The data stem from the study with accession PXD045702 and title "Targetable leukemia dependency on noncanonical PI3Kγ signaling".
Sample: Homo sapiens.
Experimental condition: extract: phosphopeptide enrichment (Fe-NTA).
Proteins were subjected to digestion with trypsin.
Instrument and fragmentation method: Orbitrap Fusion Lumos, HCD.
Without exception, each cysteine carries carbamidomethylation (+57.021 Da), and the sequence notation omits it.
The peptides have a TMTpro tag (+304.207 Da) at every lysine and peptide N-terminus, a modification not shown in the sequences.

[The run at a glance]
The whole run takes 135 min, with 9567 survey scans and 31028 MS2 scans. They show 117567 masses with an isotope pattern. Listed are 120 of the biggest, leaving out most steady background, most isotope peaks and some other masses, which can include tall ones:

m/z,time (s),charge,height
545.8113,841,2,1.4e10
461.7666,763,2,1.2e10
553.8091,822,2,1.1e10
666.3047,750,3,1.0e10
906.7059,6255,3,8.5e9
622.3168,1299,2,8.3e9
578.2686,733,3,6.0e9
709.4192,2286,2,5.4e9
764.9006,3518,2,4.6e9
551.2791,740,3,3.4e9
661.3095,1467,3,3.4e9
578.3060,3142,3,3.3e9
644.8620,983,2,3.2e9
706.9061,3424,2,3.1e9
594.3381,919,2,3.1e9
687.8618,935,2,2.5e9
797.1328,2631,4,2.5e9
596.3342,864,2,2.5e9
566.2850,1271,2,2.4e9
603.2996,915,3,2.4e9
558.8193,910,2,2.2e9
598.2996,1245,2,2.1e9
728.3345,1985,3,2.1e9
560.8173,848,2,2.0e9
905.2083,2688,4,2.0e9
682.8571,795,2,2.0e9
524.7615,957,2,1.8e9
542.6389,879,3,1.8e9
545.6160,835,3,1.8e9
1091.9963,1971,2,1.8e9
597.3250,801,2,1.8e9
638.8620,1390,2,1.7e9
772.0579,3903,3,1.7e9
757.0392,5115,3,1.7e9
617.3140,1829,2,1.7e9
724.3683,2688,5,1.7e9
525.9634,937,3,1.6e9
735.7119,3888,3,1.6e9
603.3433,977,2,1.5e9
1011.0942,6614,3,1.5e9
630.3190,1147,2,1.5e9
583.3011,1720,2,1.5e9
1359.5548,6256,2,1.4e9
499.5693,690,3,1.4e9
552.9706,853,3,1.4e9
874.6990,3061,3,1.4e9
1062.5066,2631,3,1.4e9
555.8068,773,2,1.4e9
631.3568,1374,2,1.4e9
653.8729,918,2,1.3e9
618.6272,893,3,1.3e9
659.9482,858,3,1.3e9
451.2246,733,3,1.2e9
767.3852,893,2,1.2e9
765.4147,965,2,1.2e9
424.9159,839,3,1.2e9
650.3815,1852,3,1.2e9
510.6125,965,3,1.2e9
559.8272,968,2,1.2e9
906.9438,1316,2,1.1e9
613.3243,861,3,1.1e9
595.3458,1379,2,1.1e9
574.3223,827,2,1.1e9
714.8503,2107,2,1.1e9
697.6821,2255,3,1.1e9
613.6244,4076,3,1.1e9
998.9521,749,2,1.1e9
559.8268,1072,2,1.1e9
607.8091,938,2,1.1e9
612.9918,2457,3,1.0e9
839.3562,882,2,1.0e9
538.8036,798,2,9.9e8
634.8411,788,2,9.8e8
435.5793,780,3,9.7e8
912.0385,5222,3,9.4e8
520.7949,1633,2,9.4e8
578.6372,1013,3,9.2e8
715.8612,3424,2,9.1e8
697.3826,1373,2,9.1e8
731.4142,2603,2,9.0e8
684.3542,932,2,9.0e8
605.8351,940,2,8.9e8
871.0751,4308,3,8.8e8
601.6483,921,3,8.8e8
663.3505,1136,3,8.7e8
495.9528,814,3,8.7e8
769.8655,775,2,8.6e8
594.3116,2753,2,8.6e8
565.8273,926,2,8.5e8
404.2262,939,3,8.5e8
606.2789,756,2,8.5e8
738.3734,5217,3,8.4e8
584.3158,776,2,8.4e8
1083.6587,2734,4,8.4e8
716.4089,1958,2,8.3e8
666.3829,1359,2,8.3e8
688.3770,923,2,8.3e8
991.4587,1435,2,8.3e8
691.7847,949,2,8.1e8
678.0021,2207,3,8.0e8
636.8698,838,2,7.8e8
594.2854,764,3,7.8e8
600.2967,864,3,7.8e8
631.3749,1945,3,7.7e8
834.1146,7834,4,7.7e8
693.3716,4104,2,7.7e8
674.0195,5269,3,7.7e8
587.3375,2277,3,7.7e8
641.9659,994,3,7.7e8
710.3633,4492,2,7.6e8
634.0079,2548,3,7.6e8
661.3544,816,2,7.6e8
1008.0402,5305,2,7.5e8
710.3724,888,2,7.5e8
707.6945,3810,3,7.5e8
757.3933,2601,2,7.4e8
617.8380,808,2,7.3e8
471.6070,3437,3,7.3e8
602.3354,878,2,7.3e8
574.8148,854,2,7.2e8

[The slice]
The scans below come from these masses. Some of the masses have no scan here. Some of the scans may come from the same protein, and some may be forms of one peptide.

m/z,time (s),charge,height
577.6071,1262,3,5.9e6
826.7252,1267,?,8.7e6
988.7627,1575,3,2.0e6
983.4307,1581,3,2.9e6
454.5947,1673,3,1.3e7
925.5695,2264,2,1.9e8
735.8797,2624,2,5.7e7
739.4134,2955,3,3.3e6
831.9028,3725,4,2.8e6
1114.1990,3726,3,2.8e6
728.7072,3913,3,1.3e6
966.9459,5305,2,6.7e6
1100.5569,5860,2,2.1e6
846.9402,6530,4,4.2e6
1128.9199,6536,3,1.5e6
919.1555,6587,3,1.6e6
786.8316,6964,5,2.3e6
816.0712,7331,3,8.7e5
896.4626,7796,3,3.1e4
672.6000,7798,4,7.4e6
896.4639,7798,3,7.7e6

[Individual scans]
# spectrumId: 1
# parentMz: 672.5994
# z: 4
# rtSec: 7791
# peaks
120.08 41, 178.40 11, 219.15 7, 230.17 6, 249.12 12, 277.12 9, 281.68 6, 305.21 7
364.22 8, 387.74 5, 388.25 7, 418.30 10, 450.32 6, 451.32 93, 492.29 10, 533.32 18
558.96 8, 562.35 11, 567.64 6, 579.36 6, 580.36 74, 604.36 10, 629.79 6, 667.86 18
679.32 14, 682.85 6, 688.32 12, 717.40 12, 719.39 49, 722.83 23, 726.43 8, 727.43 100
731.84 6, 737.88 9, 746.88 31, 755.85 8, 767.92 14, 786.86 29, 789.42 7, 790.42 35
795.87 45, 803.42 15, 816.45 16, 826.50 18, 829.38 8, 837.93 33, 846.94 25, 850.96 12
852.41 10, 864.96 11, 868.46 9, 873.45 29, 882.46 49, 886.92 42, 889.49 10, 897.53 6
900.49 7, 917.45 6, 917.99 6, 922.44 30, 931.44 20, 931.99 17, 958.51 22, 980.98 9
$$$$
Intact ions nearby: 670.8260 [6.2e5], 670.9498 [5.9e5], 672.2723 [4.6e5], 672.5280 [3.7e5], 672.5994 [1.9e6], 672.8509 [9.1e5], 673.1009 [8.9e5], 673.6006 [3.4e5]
Marked peaks:
mz,ion
451.32,y1
580.36,y2
727.43,y3
364.22,y3++
418.30,b1
533.32,b2
790.42,b4
980.98,b14++
562.35,y2-H2O
281.68,y2-H2O++
120.08,immonium F
305.21,whole tag
Suggested sequence: LDEQCSAIPTRTM(+15.99)HFEK [0.85] or something unlisted [0.15]
Source protein: Anaphase-promoting complex subunit 4 (ANAPC4, Q9UJX5)

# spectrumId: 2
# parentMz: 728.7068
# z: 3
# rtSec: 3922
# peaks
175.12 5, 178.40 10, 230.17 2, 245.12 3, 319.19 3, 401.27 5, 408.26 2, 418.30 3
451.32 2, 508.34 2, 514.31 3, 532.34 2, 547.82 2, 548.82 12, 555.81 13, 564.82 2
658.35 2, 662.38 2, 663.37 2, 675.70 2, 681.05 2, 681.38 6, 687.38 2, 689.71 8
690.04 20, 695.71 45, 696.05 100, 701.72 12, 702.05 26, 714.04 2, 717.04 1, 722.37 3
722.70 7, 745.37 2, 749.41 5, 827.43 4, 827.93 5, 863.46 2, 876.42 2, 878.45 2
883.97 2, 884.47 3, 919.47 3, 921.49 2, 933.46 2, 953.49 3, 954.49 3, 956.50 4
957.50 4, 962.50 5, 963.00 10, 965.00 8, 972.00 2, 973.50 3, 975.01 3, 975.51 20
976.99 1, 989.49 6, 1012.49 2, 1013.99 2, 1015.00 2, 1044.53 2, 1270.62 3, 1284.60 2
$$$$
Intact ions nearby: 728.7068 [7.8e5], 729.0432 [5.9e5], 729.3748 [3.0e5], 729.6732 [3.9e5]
Marked peaks: none
Suggested sequence: unknown

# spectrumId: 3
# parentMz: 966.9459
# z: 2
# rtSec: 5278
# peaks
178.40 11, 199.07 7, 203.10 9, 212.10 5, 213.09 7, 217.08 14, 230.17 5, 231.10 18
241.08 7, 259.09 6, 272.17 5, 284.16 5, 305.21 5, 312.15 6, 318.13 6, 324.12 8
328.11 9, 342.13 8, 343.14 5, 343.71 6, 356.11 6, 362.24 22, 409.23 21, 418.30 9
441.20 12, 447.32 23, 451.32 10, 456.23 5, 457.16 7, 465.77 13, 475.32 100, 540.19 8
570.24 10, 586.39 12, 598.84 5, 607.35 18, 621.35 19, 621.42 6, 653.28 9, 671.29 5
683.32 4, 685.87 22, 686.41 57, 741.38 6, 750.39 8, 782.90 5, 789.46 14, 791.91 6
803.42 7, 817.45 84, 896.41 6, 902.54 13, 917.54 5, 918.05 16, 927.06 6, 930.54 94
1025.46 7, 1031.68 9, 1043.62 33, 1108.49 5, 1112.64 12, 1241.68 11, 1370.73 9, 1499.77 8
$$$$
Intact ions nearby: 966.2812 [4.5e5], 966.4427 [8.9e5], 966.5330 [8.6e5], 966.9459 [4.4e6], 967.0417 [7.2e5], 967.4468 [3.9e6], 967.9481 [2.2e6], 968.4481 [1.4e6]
Marked peaks:
mz,ion
362.24,b1
475.32,b2
686.41,b4
817.45,b5
930.54,b6
1043.62,b7
217.08,y2-H2O
318.13,y3-H2O
1112.64,b8-H3PO4
1241.68,b9-H3PO4
1370.73,b10-H3PO4
1499.77,b11-H3PO4
447.32,a2
789.46,a5
902.54,a6
203.10,int ET-CO
212.10,int PN
213.09,int ET-H2O
231.10,int ET
241.08,int EE-H2O
259.09,int EE
343.14,int PNM
456.23,int IPNM
305.21,whole tag
Suggested sequence: GIPNMLLS(+79.97)EEETES [0.99]
Source protein: Multifunctional methyltransferase subunit TRM112-like protein (TRMT112, Q9UI30)

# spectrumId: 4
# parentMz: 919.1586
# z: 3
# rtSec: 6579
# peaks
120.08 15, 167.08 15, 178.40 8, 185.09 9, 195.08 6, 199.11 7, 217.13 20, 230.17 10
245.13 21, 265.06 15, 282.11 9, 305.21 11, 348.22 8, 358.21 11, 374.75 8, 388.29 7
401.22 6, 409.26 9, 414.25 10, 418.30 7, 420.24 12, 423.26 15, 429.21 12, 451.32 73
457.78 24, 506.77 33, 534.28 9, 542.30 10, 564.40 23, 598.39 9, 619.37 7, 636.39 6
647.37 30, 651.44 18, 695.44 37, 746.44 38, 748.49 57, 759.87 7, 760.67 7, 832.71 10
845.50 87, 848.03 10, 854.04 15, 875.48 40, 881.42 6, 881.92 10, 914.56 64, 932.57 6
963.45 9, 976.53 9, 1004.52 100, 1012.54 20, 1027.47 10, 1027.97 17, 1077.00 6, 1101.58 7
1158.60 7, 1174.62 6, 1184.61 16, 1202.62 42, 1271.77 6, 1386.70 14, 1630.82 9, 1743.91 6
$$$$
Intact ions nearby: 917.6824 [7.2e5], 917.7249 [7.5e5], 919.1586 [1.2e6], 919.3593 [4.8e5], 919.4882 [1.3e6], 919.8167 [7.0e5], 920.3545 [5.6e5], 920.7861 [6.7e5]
Marked peaks:
mz,ion
451.32,y1
564.40,y2
651.44,y3
748.49,y4
374.75,y4++
1012.54,y6
506.77,y6++
420.24,b1
534.28,b3
647.37,b4
746.44,b5
875.48,b6
1004.52,b7
1101.58,b8
1202.62,b9
1386.70,b11
1630.82,b13
1743.91,b14
409.26,y5-H3PO4++
914.56,y6-H3PO4
457.78,y6-H3PO4++
1271.77,y9-H3PO4
636.39,y9-H3PO4++
1184.61,b9-H2O
619.37,a4
976.53,a7
1174.62,a9
167.08,int PS-H2O
185.09,int PS
199.11,int PT
217.13,int PF-CO
245.13,int PF
265.06,int PS(+79.97)
358.21,int PFL
429.21,int PSPF
542.30,int PSPFL
120.08,immonium F
305.21,whole tag
Suggested sequence: DGGLVEEPTPSPFLPS(+79.97)PSLK [0.90]
Source protein: Trinucleotide repeat-containing gene 6C protein (TNRC6C, Q9HCJ0)

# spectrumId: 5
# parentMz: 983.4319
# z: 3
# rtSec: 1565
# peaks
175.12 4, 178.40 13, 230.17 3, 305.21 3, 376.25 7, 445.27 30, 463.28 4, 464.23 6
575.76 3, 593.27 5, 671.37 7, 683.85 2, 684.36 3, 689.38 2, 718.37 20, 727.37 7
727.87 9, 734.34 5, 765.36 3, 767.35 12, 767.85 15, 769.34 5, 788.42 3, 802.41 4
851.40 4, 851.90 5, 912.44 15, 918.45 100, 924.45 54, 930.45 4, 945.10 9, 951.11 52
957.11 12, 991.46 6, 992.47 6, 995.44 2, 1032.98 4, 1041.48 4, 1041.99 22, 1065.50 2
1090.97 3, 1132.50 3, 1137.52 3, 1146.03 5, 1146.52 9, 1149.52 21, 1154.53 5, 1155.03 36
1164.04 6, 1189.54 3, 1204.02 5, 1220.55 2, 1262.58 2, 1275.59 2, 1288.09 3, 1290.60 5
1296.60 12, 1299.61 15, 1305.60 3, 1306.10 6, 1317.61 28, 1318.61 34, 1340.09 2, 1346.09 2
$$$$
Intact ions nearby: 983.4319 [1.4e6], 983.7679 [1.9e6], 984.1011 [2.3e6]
Marked peaks:
mz,ion
175.12,y1
464.23,y4
593.27,y5
995.44,y9
1149.52,y11
1220.55,y12
1317.61,y13
376.25,b1
769.34,b4
1299.61,y13-H2O
1041.48,y20-H3PO4++
1154.53,y22-H3PO4++
445.27,b2-H3PO4
671.37,b4-H3PO4
1262.58,b8-NH3
683.85,b10-H3PO4++
767.35,b11-H3PO4++
851.40,b13-H3PO4++
305.21,whole tag
684.36,b10-H3PO4++ M+1
767.85,b11-H3PO4++ M+1
851.90,b13-H3PO4++ M+1
1318.61,y13 M+1
Suggested sequence: AS(+79.97)PEPQRENAS(+79.97)PAPGTTAEEAMSR [0.90]
Source protein: Large proline-rich protein BAG6 (BAG6, P46379)

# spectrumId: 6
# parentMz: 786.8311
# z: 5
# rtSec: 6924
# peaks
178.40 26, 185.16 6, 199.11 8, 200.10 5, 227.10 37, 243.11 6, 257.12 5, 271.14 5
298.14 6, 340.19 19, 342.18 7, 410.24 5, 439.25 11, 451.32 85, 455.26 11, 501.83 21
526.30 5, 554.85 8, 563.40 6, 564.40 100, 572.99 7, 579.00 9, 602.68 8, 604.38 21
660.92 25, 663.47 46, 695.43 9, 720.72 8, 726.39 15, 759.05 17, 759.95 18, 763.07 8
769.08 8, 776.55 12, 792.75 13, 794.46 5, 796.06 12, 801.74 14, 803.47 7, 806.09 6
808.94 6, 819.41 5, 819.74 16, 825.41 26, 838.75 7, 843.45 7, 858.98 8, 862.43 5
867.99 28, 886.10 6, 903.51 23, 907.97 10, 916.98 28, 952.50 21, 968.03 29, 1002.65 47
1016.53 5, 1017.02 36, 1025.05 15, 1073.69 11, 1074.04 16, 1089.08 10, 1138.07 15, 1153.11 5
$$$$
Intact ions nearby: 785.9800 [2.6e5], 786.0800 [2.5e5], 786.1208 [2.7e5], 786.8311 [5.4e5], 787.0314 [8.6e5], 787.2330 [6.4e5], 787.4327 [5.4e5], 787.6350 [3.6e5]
Marked peaks:
mz,ion
451.32,y1
564.40,y2
663.47,y3
776.55,y4
1002.65,y6
501.83,y6++
1073.69,y7
554.85,b4++
604.38,b5++
660.92,b6++
808.94,b8++
916.98,b10++
952.50,b11++
1017.02,b12++
1074.04,b13++
1138.07,b14++
695.43,b7-H3PO4++
759.95,b8-H3PO4++
803.47,b9-H3PO4++
843.45,b9-H2O++
867.99,b10-H3PO4++
907.97,b10-H2O++
903.51,b11-H3PO4++
968.03,b12-H3PO4++
1025.05,b13-H3PO4++
1089.08,b14-H3PO4++
1153.11,b15-H3PO4++
199.11,int PE-CO
200.10,int QA
227.10,int PE
243.11,int NQ
257.12,int QQ
271.14,int AGAA
298.14,int APE
340.19,int PEI
439.25,int PEIV
Suggested sequence: IKEEVLS(+79.97)ESEAENQQAGAAALAPEIVIK [0.99]
Source protein: Anaphase-promoting complex subunit 4 (ANAPC4, Q9UJX5)

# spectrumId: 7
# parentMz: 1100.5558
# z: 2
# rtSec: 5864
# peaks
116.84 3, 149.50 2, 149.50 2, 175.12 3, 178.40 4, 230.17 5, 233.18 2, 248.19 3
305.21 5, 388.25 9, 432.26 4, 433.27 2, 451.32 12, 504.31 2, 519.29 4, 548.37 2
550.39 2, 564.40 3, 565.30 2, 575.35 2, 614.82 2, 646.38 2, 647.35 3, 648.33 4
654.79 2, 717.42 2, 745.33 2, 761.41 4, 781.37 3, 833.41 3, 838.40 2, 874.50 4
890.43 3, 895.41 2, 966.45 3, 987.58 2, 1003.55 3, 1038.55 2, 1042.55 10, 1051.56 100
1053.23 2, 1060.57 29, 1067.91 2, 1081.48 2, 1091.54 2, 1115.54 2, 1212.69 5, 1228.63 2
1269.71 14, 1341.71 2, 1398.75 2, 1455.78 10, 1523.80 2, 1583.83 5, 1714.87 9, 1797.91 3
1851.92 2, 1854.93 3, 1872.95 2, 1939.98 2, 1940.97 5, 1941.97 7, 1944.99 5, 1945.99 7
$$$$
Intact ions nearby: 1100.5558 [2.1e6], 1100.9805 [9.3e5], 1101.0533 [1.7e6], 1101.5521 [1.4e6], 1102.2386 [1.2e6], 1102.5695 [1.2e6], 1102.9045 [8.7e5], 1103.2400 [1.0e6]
Marked peaks:
mz,ion
175.12,y1
432.26,y4
648.33,y6
761.41,y7
874.50,y8
987.58,y9
1212.69,y11
1269.71,y12
1398.75,y13
1455.78,y14
1583.83,y15
1714.87,y16
745.33,b3
519.29,b2-H3PO4
647.35,b3-H3PO4
833.41,b5-H3PO4
890.43,b6-H3PO4
1115.54,b8-H3PO4
1228.63,b9-H3PO4
1341.71,b10-H3PO4
1051.56,precursor-H3PO4++
1091.54,precursor-H2O++
305.21,whole tag
Suggested sequence: T(+79.97)MQGEGPQLLLSEAVSR [0.99]
Source protein: Large proline-rich protein BAG6 (BAG6, P46379)

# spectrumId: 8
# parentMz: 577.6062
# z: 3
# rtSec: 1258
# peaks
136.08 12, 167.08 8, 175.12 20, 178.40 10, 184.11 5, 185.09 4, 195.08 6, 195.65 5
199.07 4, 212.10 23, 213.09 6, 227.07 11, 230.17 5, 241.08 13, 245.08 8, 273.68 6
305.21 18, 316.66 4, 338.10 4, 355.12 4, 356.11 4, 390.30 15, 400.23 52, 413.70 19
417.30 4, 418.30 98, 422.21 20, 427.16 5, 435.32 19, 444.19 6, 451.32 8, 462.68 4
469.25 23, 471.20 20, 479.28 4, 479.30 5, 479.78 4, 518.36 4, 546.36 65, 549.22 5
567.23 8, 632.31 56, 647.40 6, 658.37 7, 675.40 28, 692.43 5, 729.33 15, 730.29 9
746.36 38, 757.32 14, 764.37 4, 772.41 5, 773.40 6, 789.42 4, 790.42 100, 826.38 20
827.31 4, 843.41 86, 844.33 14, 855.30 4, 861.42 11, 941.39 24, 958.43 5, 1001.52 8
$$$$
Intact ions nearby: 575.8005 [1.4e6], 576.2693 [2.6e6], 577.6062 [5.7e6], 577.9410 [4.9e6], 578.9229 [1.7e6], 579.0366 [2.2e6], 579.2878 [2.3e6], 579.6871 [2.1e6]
Marked peaks:
mz,ion
175.12,y1
400.23,y3
567.23,y4
730.29,y5
844.33,y6
941.39,y7
471.20,y7++
418.30,b1
546.36,b2
675.40,b3
790.42,b4
1001.52,b6
469.25,y4-H3PO4
549.22,y4-H2O
632.31,y5-H3PO4
316.66,y5-H3PO4++
746.36,y6-H3PO4
827.31,y6-NH3
843.41,y7-H3PO4
422.21,y7-H3PO4++
462.68,y7-NH3++
958.43,y8-H3PO4
658.37,b3-NH3
772.41,b4-H2O
773.40,b4-NH3
390.30,a1
518.36,a2
647.40,a3
184.11,int PN-CO
185.09,int DP-CO
212.10,int PN
213.09,int DP
227.07,int ED-H2O
245.08,int ED
136.08,immonium Y
305.21,whole tag
Suggested sequence: LQEDPNYS(+79.97)PQR [0.99]
Source protein: Large proline-rich protein BAG6 (BAG6, P46379)

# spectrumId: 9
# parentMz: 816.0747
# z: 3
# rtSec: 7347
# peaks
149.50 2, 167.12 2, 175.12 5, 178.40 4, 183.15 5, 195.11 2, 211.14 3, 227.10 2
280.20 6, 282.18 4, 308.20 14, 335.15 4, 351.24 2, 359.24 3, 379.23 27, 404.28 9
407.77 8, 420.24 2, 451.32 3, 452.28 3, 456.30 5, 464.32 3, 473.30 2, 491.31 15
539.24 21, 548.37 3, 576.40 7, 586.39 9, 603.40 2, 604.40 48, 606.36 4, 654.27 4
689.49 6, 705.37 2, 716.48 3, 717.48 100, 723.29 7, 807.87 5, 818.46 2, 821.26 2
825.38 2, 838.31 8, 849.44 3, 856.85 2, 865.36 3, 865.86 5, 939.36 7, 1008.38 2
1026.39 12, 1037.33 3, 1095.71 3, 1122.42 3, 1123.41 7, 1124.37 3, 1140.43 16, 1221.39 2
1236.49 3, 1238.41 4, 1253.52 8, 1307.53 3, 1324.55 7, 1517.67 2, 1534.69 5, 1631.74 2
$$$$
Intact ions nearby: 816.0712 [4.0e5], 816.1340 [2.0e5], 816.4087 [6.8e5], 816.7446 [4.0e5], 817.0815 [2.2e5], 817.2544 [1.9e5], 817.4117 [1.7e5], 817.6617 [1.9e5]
Marked peaks:
mz,ion
175.12,y1
335.15,y2
539.24,y4
654.27,y5
821.26,y6
1037.33,y8
1124.37,y9
1238.41,y10
865.36,y15++
404.28,b1
491.31,b2
604.40,b3
717.48,b4
1095.71,b8
723.29,y6-H3PO4
838.31,y7-H3PO4
939.36,y8-H3PO4
1026.39,y9-H3PO4
1140.43,y10-H3PO4
1221.39,y10-NH3
1253.52,y11-H3PO4
1324.55,y12-H3PO4
1534.69,y14-H3PO4
1631.74,y15-H3PO4
856.85,y15-NH3++
473.30,b2-H2O
586.39,b3-H2O
576.40,a3
689.49,a4
167.12,int PP-CO
183.15,int IP-CO
195.11,int PP
211.14,int IP
282.18,int PIA
308.20,int IPP
379.23,int PPIA
606.36,int PPIALN
865.86,y15++ M+1
Suggested sequence: VSIIPPIALNSTDS(+79.97)DGFCR [0.99]
Source protein: Diacylglycerol kinase eta (DGKH, Q86XP1)

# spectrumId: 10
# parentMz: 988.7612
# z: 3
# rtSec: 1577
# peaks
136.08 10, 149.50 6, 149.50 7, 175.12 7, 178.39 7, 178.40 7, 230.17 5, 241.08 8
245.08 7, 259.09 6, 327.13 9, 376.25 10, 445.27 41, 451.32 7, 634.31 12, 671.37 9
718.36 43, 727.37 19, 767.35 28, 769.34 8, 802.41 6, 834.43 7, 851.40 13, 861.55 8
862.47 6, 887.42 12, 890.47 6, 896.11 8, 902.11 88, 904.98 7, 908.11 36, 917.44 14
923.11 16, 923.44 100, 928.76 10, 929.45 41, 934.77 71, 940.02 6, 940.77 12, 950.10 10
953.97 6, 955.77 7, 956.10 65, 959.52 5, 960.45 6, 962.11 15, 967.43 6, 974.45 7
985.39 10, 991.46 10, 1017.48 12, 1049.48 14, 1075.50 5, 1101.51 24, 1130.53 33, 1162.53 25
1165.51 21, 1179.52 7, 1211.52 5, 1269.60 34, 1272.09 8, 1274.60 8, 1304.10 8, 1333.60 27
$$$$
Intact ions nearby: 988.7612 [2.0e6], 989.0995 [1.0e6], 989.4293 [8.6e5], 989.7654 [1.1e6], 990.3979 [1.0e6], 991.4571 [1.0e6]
Compared with scan 5, the neutral mass is about 15.99 Da heavier. Shared peaks include that scan's b1, b4 and y1. Shifted by that mass: scan 5's y11 to 1165.51, y13 to 1333.60.
Marked peaks:
mz,ion
175.12,y1
1165.51,y11
1333.60,y13
1211.52,y22++
376.25,b1
769.34,b4
1101.51,y11-CH4SO
1269.60,y13-CH4SO
1049.48,y20-H3PO4++
1162.53,y22-H3PO4++
1179.52,y22-CH4SO++
445.27,b2-H3PO4
671.37,b4-H3PO4
767.35,b11-H3PO4++
851.40,b13-H3PO4++
956.10,precursor-H3PO4+++
967.43,precursor-CH4SO+++
Suggested sequence: AS(+79.97)PEPQRENAS(+79.97)PAPGTTAEEAM(+15.99)SR [0.90]
Source protein: Large proline-rich protein BAG6 (BAG6, P46379)

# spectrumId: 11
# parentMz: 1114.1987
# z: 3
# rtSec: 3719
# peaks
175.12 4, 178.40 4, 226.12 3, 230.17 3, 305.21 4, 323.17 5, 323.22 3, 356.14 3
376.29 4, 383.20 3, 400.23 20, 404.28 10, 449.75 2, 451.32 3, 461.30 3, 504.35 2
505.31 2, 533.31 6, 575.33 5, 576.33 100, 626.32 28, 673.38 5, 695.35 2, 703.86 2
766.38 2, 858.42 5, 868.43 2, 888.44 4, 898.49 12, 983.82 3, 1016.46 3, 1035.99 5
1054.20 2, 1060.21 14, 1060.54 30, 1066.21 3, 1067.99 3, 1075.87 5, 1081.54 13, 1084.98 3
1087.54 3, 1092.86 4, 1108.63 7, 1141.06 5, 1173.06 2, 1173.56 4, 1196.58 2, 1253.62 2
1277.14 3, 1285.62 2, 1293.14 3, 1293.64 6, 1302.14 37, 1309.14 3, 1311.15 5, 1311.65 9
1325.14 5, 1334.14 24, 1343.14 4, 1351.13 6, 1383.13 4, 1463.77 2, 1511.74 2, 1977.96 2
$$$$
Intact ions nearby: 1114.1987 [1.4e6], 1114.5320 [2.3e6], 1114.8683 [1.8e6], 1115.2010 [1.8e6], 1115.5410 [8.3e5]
Marked peaks:
mz,ion
175.12,y1
400.23,y3
626.32,y5
1383.13,y24++
404.28,b1
461.30,b2
576.33,b3
673.38,b4
898.49,b6
1108.63,b8
1463.77,b11
383.20,y3-NH3
695.35,y6-H3PO4
766.38,y7-H3PO4
703.86,y13-H3PO4++
1067.99,y19-H3PO4++
1173.06,y21-H3PO4++
1285.62,y23-H3PO4++
1334.14,y24-H3PO4++
1351.13,y24-CH4SO++
1309.14,b22-H3PO4++
376.29,a1
1081.54,precursor-H3PO4+++
1092.86,precursor-CH4SO+++
226.12,int PQ
323.17,int PPQ
356.14,int PEE
533.31,int PPQPL
305.21,whole tag
1173.56,y21-H3PO4++ M+1
Suggested sequence: VGDPPQPLPEEPM(+15.99)EVQGAERAS(+79.97)PEPQR [0.99]
Source protein: Large proline-rich protein BAG6 (BAG6, P46379)

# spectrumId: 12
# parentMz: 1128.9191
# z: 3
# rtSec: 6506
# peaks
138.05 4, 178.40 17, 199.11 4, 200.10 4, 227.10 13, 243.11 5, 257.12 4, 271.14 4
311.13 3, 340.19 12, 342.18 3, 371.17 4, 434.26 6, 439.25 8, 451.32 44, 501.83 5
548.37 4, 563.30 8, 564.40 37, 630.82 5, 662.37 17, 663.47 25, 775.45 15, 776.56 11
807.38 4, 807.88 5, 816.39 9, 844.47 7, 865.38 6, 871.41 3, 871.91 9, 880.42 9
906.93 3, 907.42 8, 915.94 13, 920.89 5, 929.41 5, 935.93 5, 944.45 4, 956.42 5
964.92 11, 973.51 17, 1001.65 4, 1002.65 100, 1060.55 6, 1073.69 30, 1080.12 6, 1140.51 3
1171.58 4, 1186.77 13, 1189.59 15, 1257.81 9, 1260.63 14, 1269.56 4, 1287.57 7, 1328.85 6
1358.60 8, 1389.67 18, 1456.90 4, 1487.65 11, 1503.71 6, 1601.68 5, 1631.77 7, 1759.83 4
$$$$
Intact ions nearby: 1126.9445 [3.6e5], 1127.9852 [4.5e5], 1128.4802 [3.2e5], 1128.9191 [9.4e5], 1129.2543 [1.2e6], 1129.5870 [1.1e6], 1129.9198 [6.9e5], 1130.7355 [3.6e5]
Compared with scan 6, this peptide measures about 545.38 Da lighter. Recurring here: scan 6's y1, y2, y3, y4, y6, y6++ and y7.
Marked peaks:
mz,ion
451.32,y1
564.40,y2
663.47,y3
776.56,y4
1002.65,y6
501.83,y6++
1073.69,y7
1186.77,y8
1257.81,y9
1328.85,y10
1456.90,y12
434.26,b1
563.30,b2
662.37,b3
775.45,b4
1287.57,b8
1358.60,b9
1487.65,b10
1601.68,b11
844.47,b5-H3PO4
973.51,b6-H3PO4
1060.55,b7-H3PO4
1140.51,b7-H2O
1189.59,b8-H3PO4
1269.56,b8-H2O
1260.63,b9-H3PO4
1389.67,b10-H3PO4
1503.71,b11-H3PO4
1631.77,b12-H3PO4
1759.83,b13-H3PO4
199.11,int PE-CO
200.10,int QA
227.10,int PE
243.11,int NQ
257.12,int QQ
271.14,int AGAA
340.19,int PEI
371.17,int NQQ
439.25,int PEIV
Suggested sequence: EEVLS(+79.97)ESEAENQQAGAAALAPEIVIK [0.95]
Source protein: Anaphase-promoting complex subunit 4 (ANAPC4, Q9UJX5)

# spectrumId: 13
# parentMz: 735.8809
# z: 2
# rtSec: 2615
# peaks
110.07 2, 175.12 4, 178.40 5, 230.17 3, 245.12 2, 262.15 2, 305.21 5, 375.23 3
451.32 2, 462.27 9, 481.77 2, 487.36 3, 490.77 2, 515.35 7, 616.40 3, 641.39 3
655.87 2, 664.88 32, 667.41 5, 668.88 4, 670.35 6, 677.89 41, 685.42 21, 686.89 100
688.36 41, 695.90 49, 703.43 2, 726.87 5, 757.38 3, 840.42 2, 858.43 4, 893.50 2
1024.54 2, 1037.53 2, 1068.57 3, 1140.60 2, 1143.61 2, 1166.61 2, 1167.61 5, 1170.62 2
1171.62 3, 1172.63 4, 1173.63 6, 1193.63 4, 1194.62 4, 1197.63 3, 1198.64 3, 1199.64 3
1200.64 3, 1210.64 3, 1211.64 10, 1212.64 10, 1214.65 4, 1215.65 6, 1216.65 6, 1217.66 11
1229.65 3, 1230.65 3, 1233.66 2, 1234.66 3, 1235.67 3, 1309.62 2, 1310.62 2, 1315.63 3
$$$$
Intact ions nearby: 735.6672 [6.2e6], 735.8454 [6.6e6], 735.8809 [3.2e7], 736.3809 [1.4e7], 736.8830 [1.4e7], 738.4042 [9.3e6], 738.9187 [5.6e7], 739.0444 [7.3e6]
Marked peaks:
mz,ion
175.12,y1
262.15,y2
375.23,y3
462.27,y4
688.36,y6
515.35,b2
616.40,b3
245.12,y2-NH3
670.35,y6-H2O
757.38,y7-H3PO4
858.43,y8-H3PO4
685.42,b4-H3PO4
487.36,a2
686.89,precursor-H3PO4++
726.87,precursor-H2O++
305.21,whole tag
Suggested sequence: PLTS(+79.97)PESLSR [0.99]
Source protein: Large proline-rich protein BAG6 (BAG6, P46379)

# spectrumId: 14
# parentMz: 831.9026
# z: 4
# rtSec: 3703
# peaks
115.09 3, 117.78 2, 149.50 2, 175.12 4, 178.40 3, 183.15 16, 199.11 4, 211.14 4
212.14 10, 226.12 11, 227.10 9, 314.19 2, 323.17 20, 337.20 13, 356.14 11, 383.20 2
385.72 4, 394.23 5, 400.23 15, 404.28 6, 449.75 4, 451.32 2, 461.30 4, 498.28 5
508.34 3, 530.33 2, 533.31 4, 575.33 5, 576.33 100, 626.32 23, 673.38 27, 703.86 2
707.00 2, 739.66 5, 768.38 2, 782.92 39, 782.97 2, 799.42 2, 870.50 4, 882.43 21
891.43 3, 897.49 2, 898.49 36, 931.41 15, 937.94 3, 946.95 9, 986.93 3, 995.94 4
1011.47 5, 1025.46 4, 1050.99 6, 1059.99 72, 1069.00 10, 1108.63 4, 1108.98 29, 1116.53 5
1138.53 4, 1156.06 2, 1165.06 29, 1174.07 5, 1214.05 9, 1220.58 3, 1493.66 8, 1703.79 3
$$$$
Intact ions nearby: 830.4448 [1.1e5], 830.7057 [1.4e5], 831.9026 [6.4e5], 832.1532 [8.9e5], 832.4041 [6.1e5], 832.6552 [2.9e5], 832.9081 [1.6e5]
Against scan 11, the neutral mass is about 15.99 Da lighter. The peaks in common include that scan's b2, b3, b4, b6, b8, y1, y3 and y5.
Marked peaks:
mz,ion
175.12,y1
400.23,y3
626.32,y5
931.41,y16++
995.94,y17++
1108.98,y19++
739.66,y19+++
1214.05,y21++
404.28,b1
461.30,b2
576.33,b3
673.38,b4
898.49,b6
1108.63,b8
383.20,y3-NH3
703.86,y13-H3PO4++
768.38,y14-H3PO4++
882.43,y16-H3PO4++
946.95,y17-H3PO4++
986.93,y17-H2O++
1011.47,y18-H3PO4++
1059.99,y19-H3PO4++
1116.53,y20-H3PO4++
1165.06,y21-H3PO4++
870.50,a6
183.15,int PL-CO
199.11,int PE-CO
211.14,int PL
226.12,int PQ
227.10,int PE
323.17,int PPQ
356.14,int PEE
533.31,int PPQPL
Suggested sequence: VGDPPQPLPEEPMEVQGAERAS(+79.97)PEPQR [0.99]
Source protein: Large proline-rich protein BAG6 (BAG6, P46379)

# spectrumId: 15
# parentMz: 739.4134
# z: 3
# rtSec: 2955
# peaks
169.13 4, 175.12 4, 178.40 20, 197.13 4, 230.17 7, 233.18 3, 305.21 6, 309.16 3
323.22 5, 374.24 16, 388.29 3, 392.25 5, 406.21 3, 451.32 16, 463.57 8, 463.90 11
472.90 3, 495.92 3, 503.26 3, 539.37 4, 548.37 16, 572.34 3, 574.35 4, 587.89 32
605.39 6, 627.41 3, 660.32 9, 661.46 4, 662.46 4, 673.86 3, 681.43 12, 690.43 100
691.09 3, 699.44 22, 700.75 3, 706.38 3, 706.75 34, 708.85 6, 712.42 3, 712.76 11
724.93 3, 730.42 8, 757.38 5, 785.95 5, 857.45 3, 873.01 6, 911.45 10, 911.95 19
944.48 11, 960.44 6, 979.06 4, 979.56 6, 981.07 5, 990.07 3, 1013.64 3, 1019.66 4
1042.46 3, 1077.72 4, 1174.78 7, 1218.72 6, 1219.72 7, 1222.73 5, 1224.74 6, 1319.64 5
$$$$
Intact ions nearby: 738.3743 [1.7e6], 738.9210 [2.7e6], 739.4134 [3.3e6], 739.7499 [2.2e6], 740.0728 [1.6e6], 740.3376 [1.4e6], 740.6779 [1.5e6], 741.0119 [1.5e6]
Marked peaks:
mz,ion
451.32,y1
548.37,y2
1077.72,y4
539.37,y4++
1174.78,y5
587.89,y5++
873.01,y10++
1042.46,b6
572.34,b3-H3PO4
944.48,b6-H3PO4
785.95,b9-H3PO4++
706.75,precursor-H3PO4+++
627.41,int PPK
305.21,whole tag
Suggested sequence: S(+79.97)PTWGEPPKPK [0.80] or SPT(+79.97)WGEPPKPK [0.15]
Same sequence; the site is what is uncertain.
Source protein: Trinucleotide repeat-containing gene 6C protein (TNRC6C, Q9HCJ0)

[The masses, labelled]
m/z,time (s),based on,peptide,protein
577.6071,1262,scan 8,LQEDPNYS(+79.97)PQR,BAG6
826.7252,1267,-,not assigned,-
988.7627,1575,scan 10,AS(+79.97)PEPQRENAS(+79.97)PAPGTTAEEAM(+15.99)SR,BAG6
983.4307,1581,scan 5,AS(+79.97)PEPQRENAS(+79.97)PAPGTTAEEAMSR,BAG6
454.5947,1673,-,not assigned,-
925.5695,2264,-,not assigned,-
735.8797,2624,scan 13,PLTS(+79.97)PESLSR,BAG6
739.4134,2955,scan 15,S(+79.97)PTWGEPPKPK (site uncertain),TNRC6C
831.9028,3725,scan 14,VGDPPQPLPEEPMEVQGAERAS(+79.97)PEPQR,BAG6
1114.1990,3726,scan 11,VGDPPQPLPEEPM(+15.99)EVQGAERAS(+79.97)PEPQR,BAG6
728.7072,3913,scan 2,not assigned,-
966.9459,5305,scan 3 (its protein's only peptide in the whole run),GIPNMLLS(+79.97)EEETES,TRMT112 (rests on one peptide)
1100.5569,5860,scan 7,T(+79.97)MQGEGPQLLLSEAVSR,BAG6
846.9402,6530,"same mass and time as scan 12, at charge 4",EEVLS(+79.97)ESEAENQQAGAAALAPEIVIK,ANAPC4
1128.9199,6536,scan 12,EEVLS(+79.97)ESEAENQQAGAAALAPEIVIK,ANAPC4
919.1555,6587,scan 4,DGGLVEEPTPSPFLPS(+79.97)PSLK,TNRC6C
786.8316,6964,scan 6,IKEEVLS(+79.97)ESEAENQQAGAAALAPEIVIK,ANAPC4
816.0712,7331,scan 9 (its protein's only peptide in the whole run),VSIIPPIALNSTDS(+79.97)DGFCR,DGKH (rests on one peptide)
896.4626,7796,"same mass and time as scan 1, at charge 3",LDEQCSAIPTRTM(+15.99)HFEK,ANAPC4
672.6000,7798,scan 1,LDEQCSAIPTRTM(+15.99)HFEK,ANAPC4
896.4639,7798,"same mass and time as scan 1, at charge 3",LDEQCSAIPTRTM(+15.99)HFEK,ANAPC4

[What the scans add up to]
- Scans 1, 6 and 12: 3 peptides of Anaphase-promoting complex subunit 4 (ANAPC4, Q9UJX5). These scans cover residues 693-709 and 771-798 of its 808 residues.
- Scans 4 and 15: 2 peptides of Trinucleotide repeat-containing gene 6C protein (TNRC6C, Q9HCJ0). These scans cover residues 778-788 and 1228-1247 of its 1936 residues.
- Scans 5, 7, 8, 10, 11, 13 and 14: 5 peptides of Large proline-rich protein BAG6 (BAG6, P46379). These scans cover residues 943-986, 1053-1069, 1078-1087 and 1110-1120 of its 1132 residues.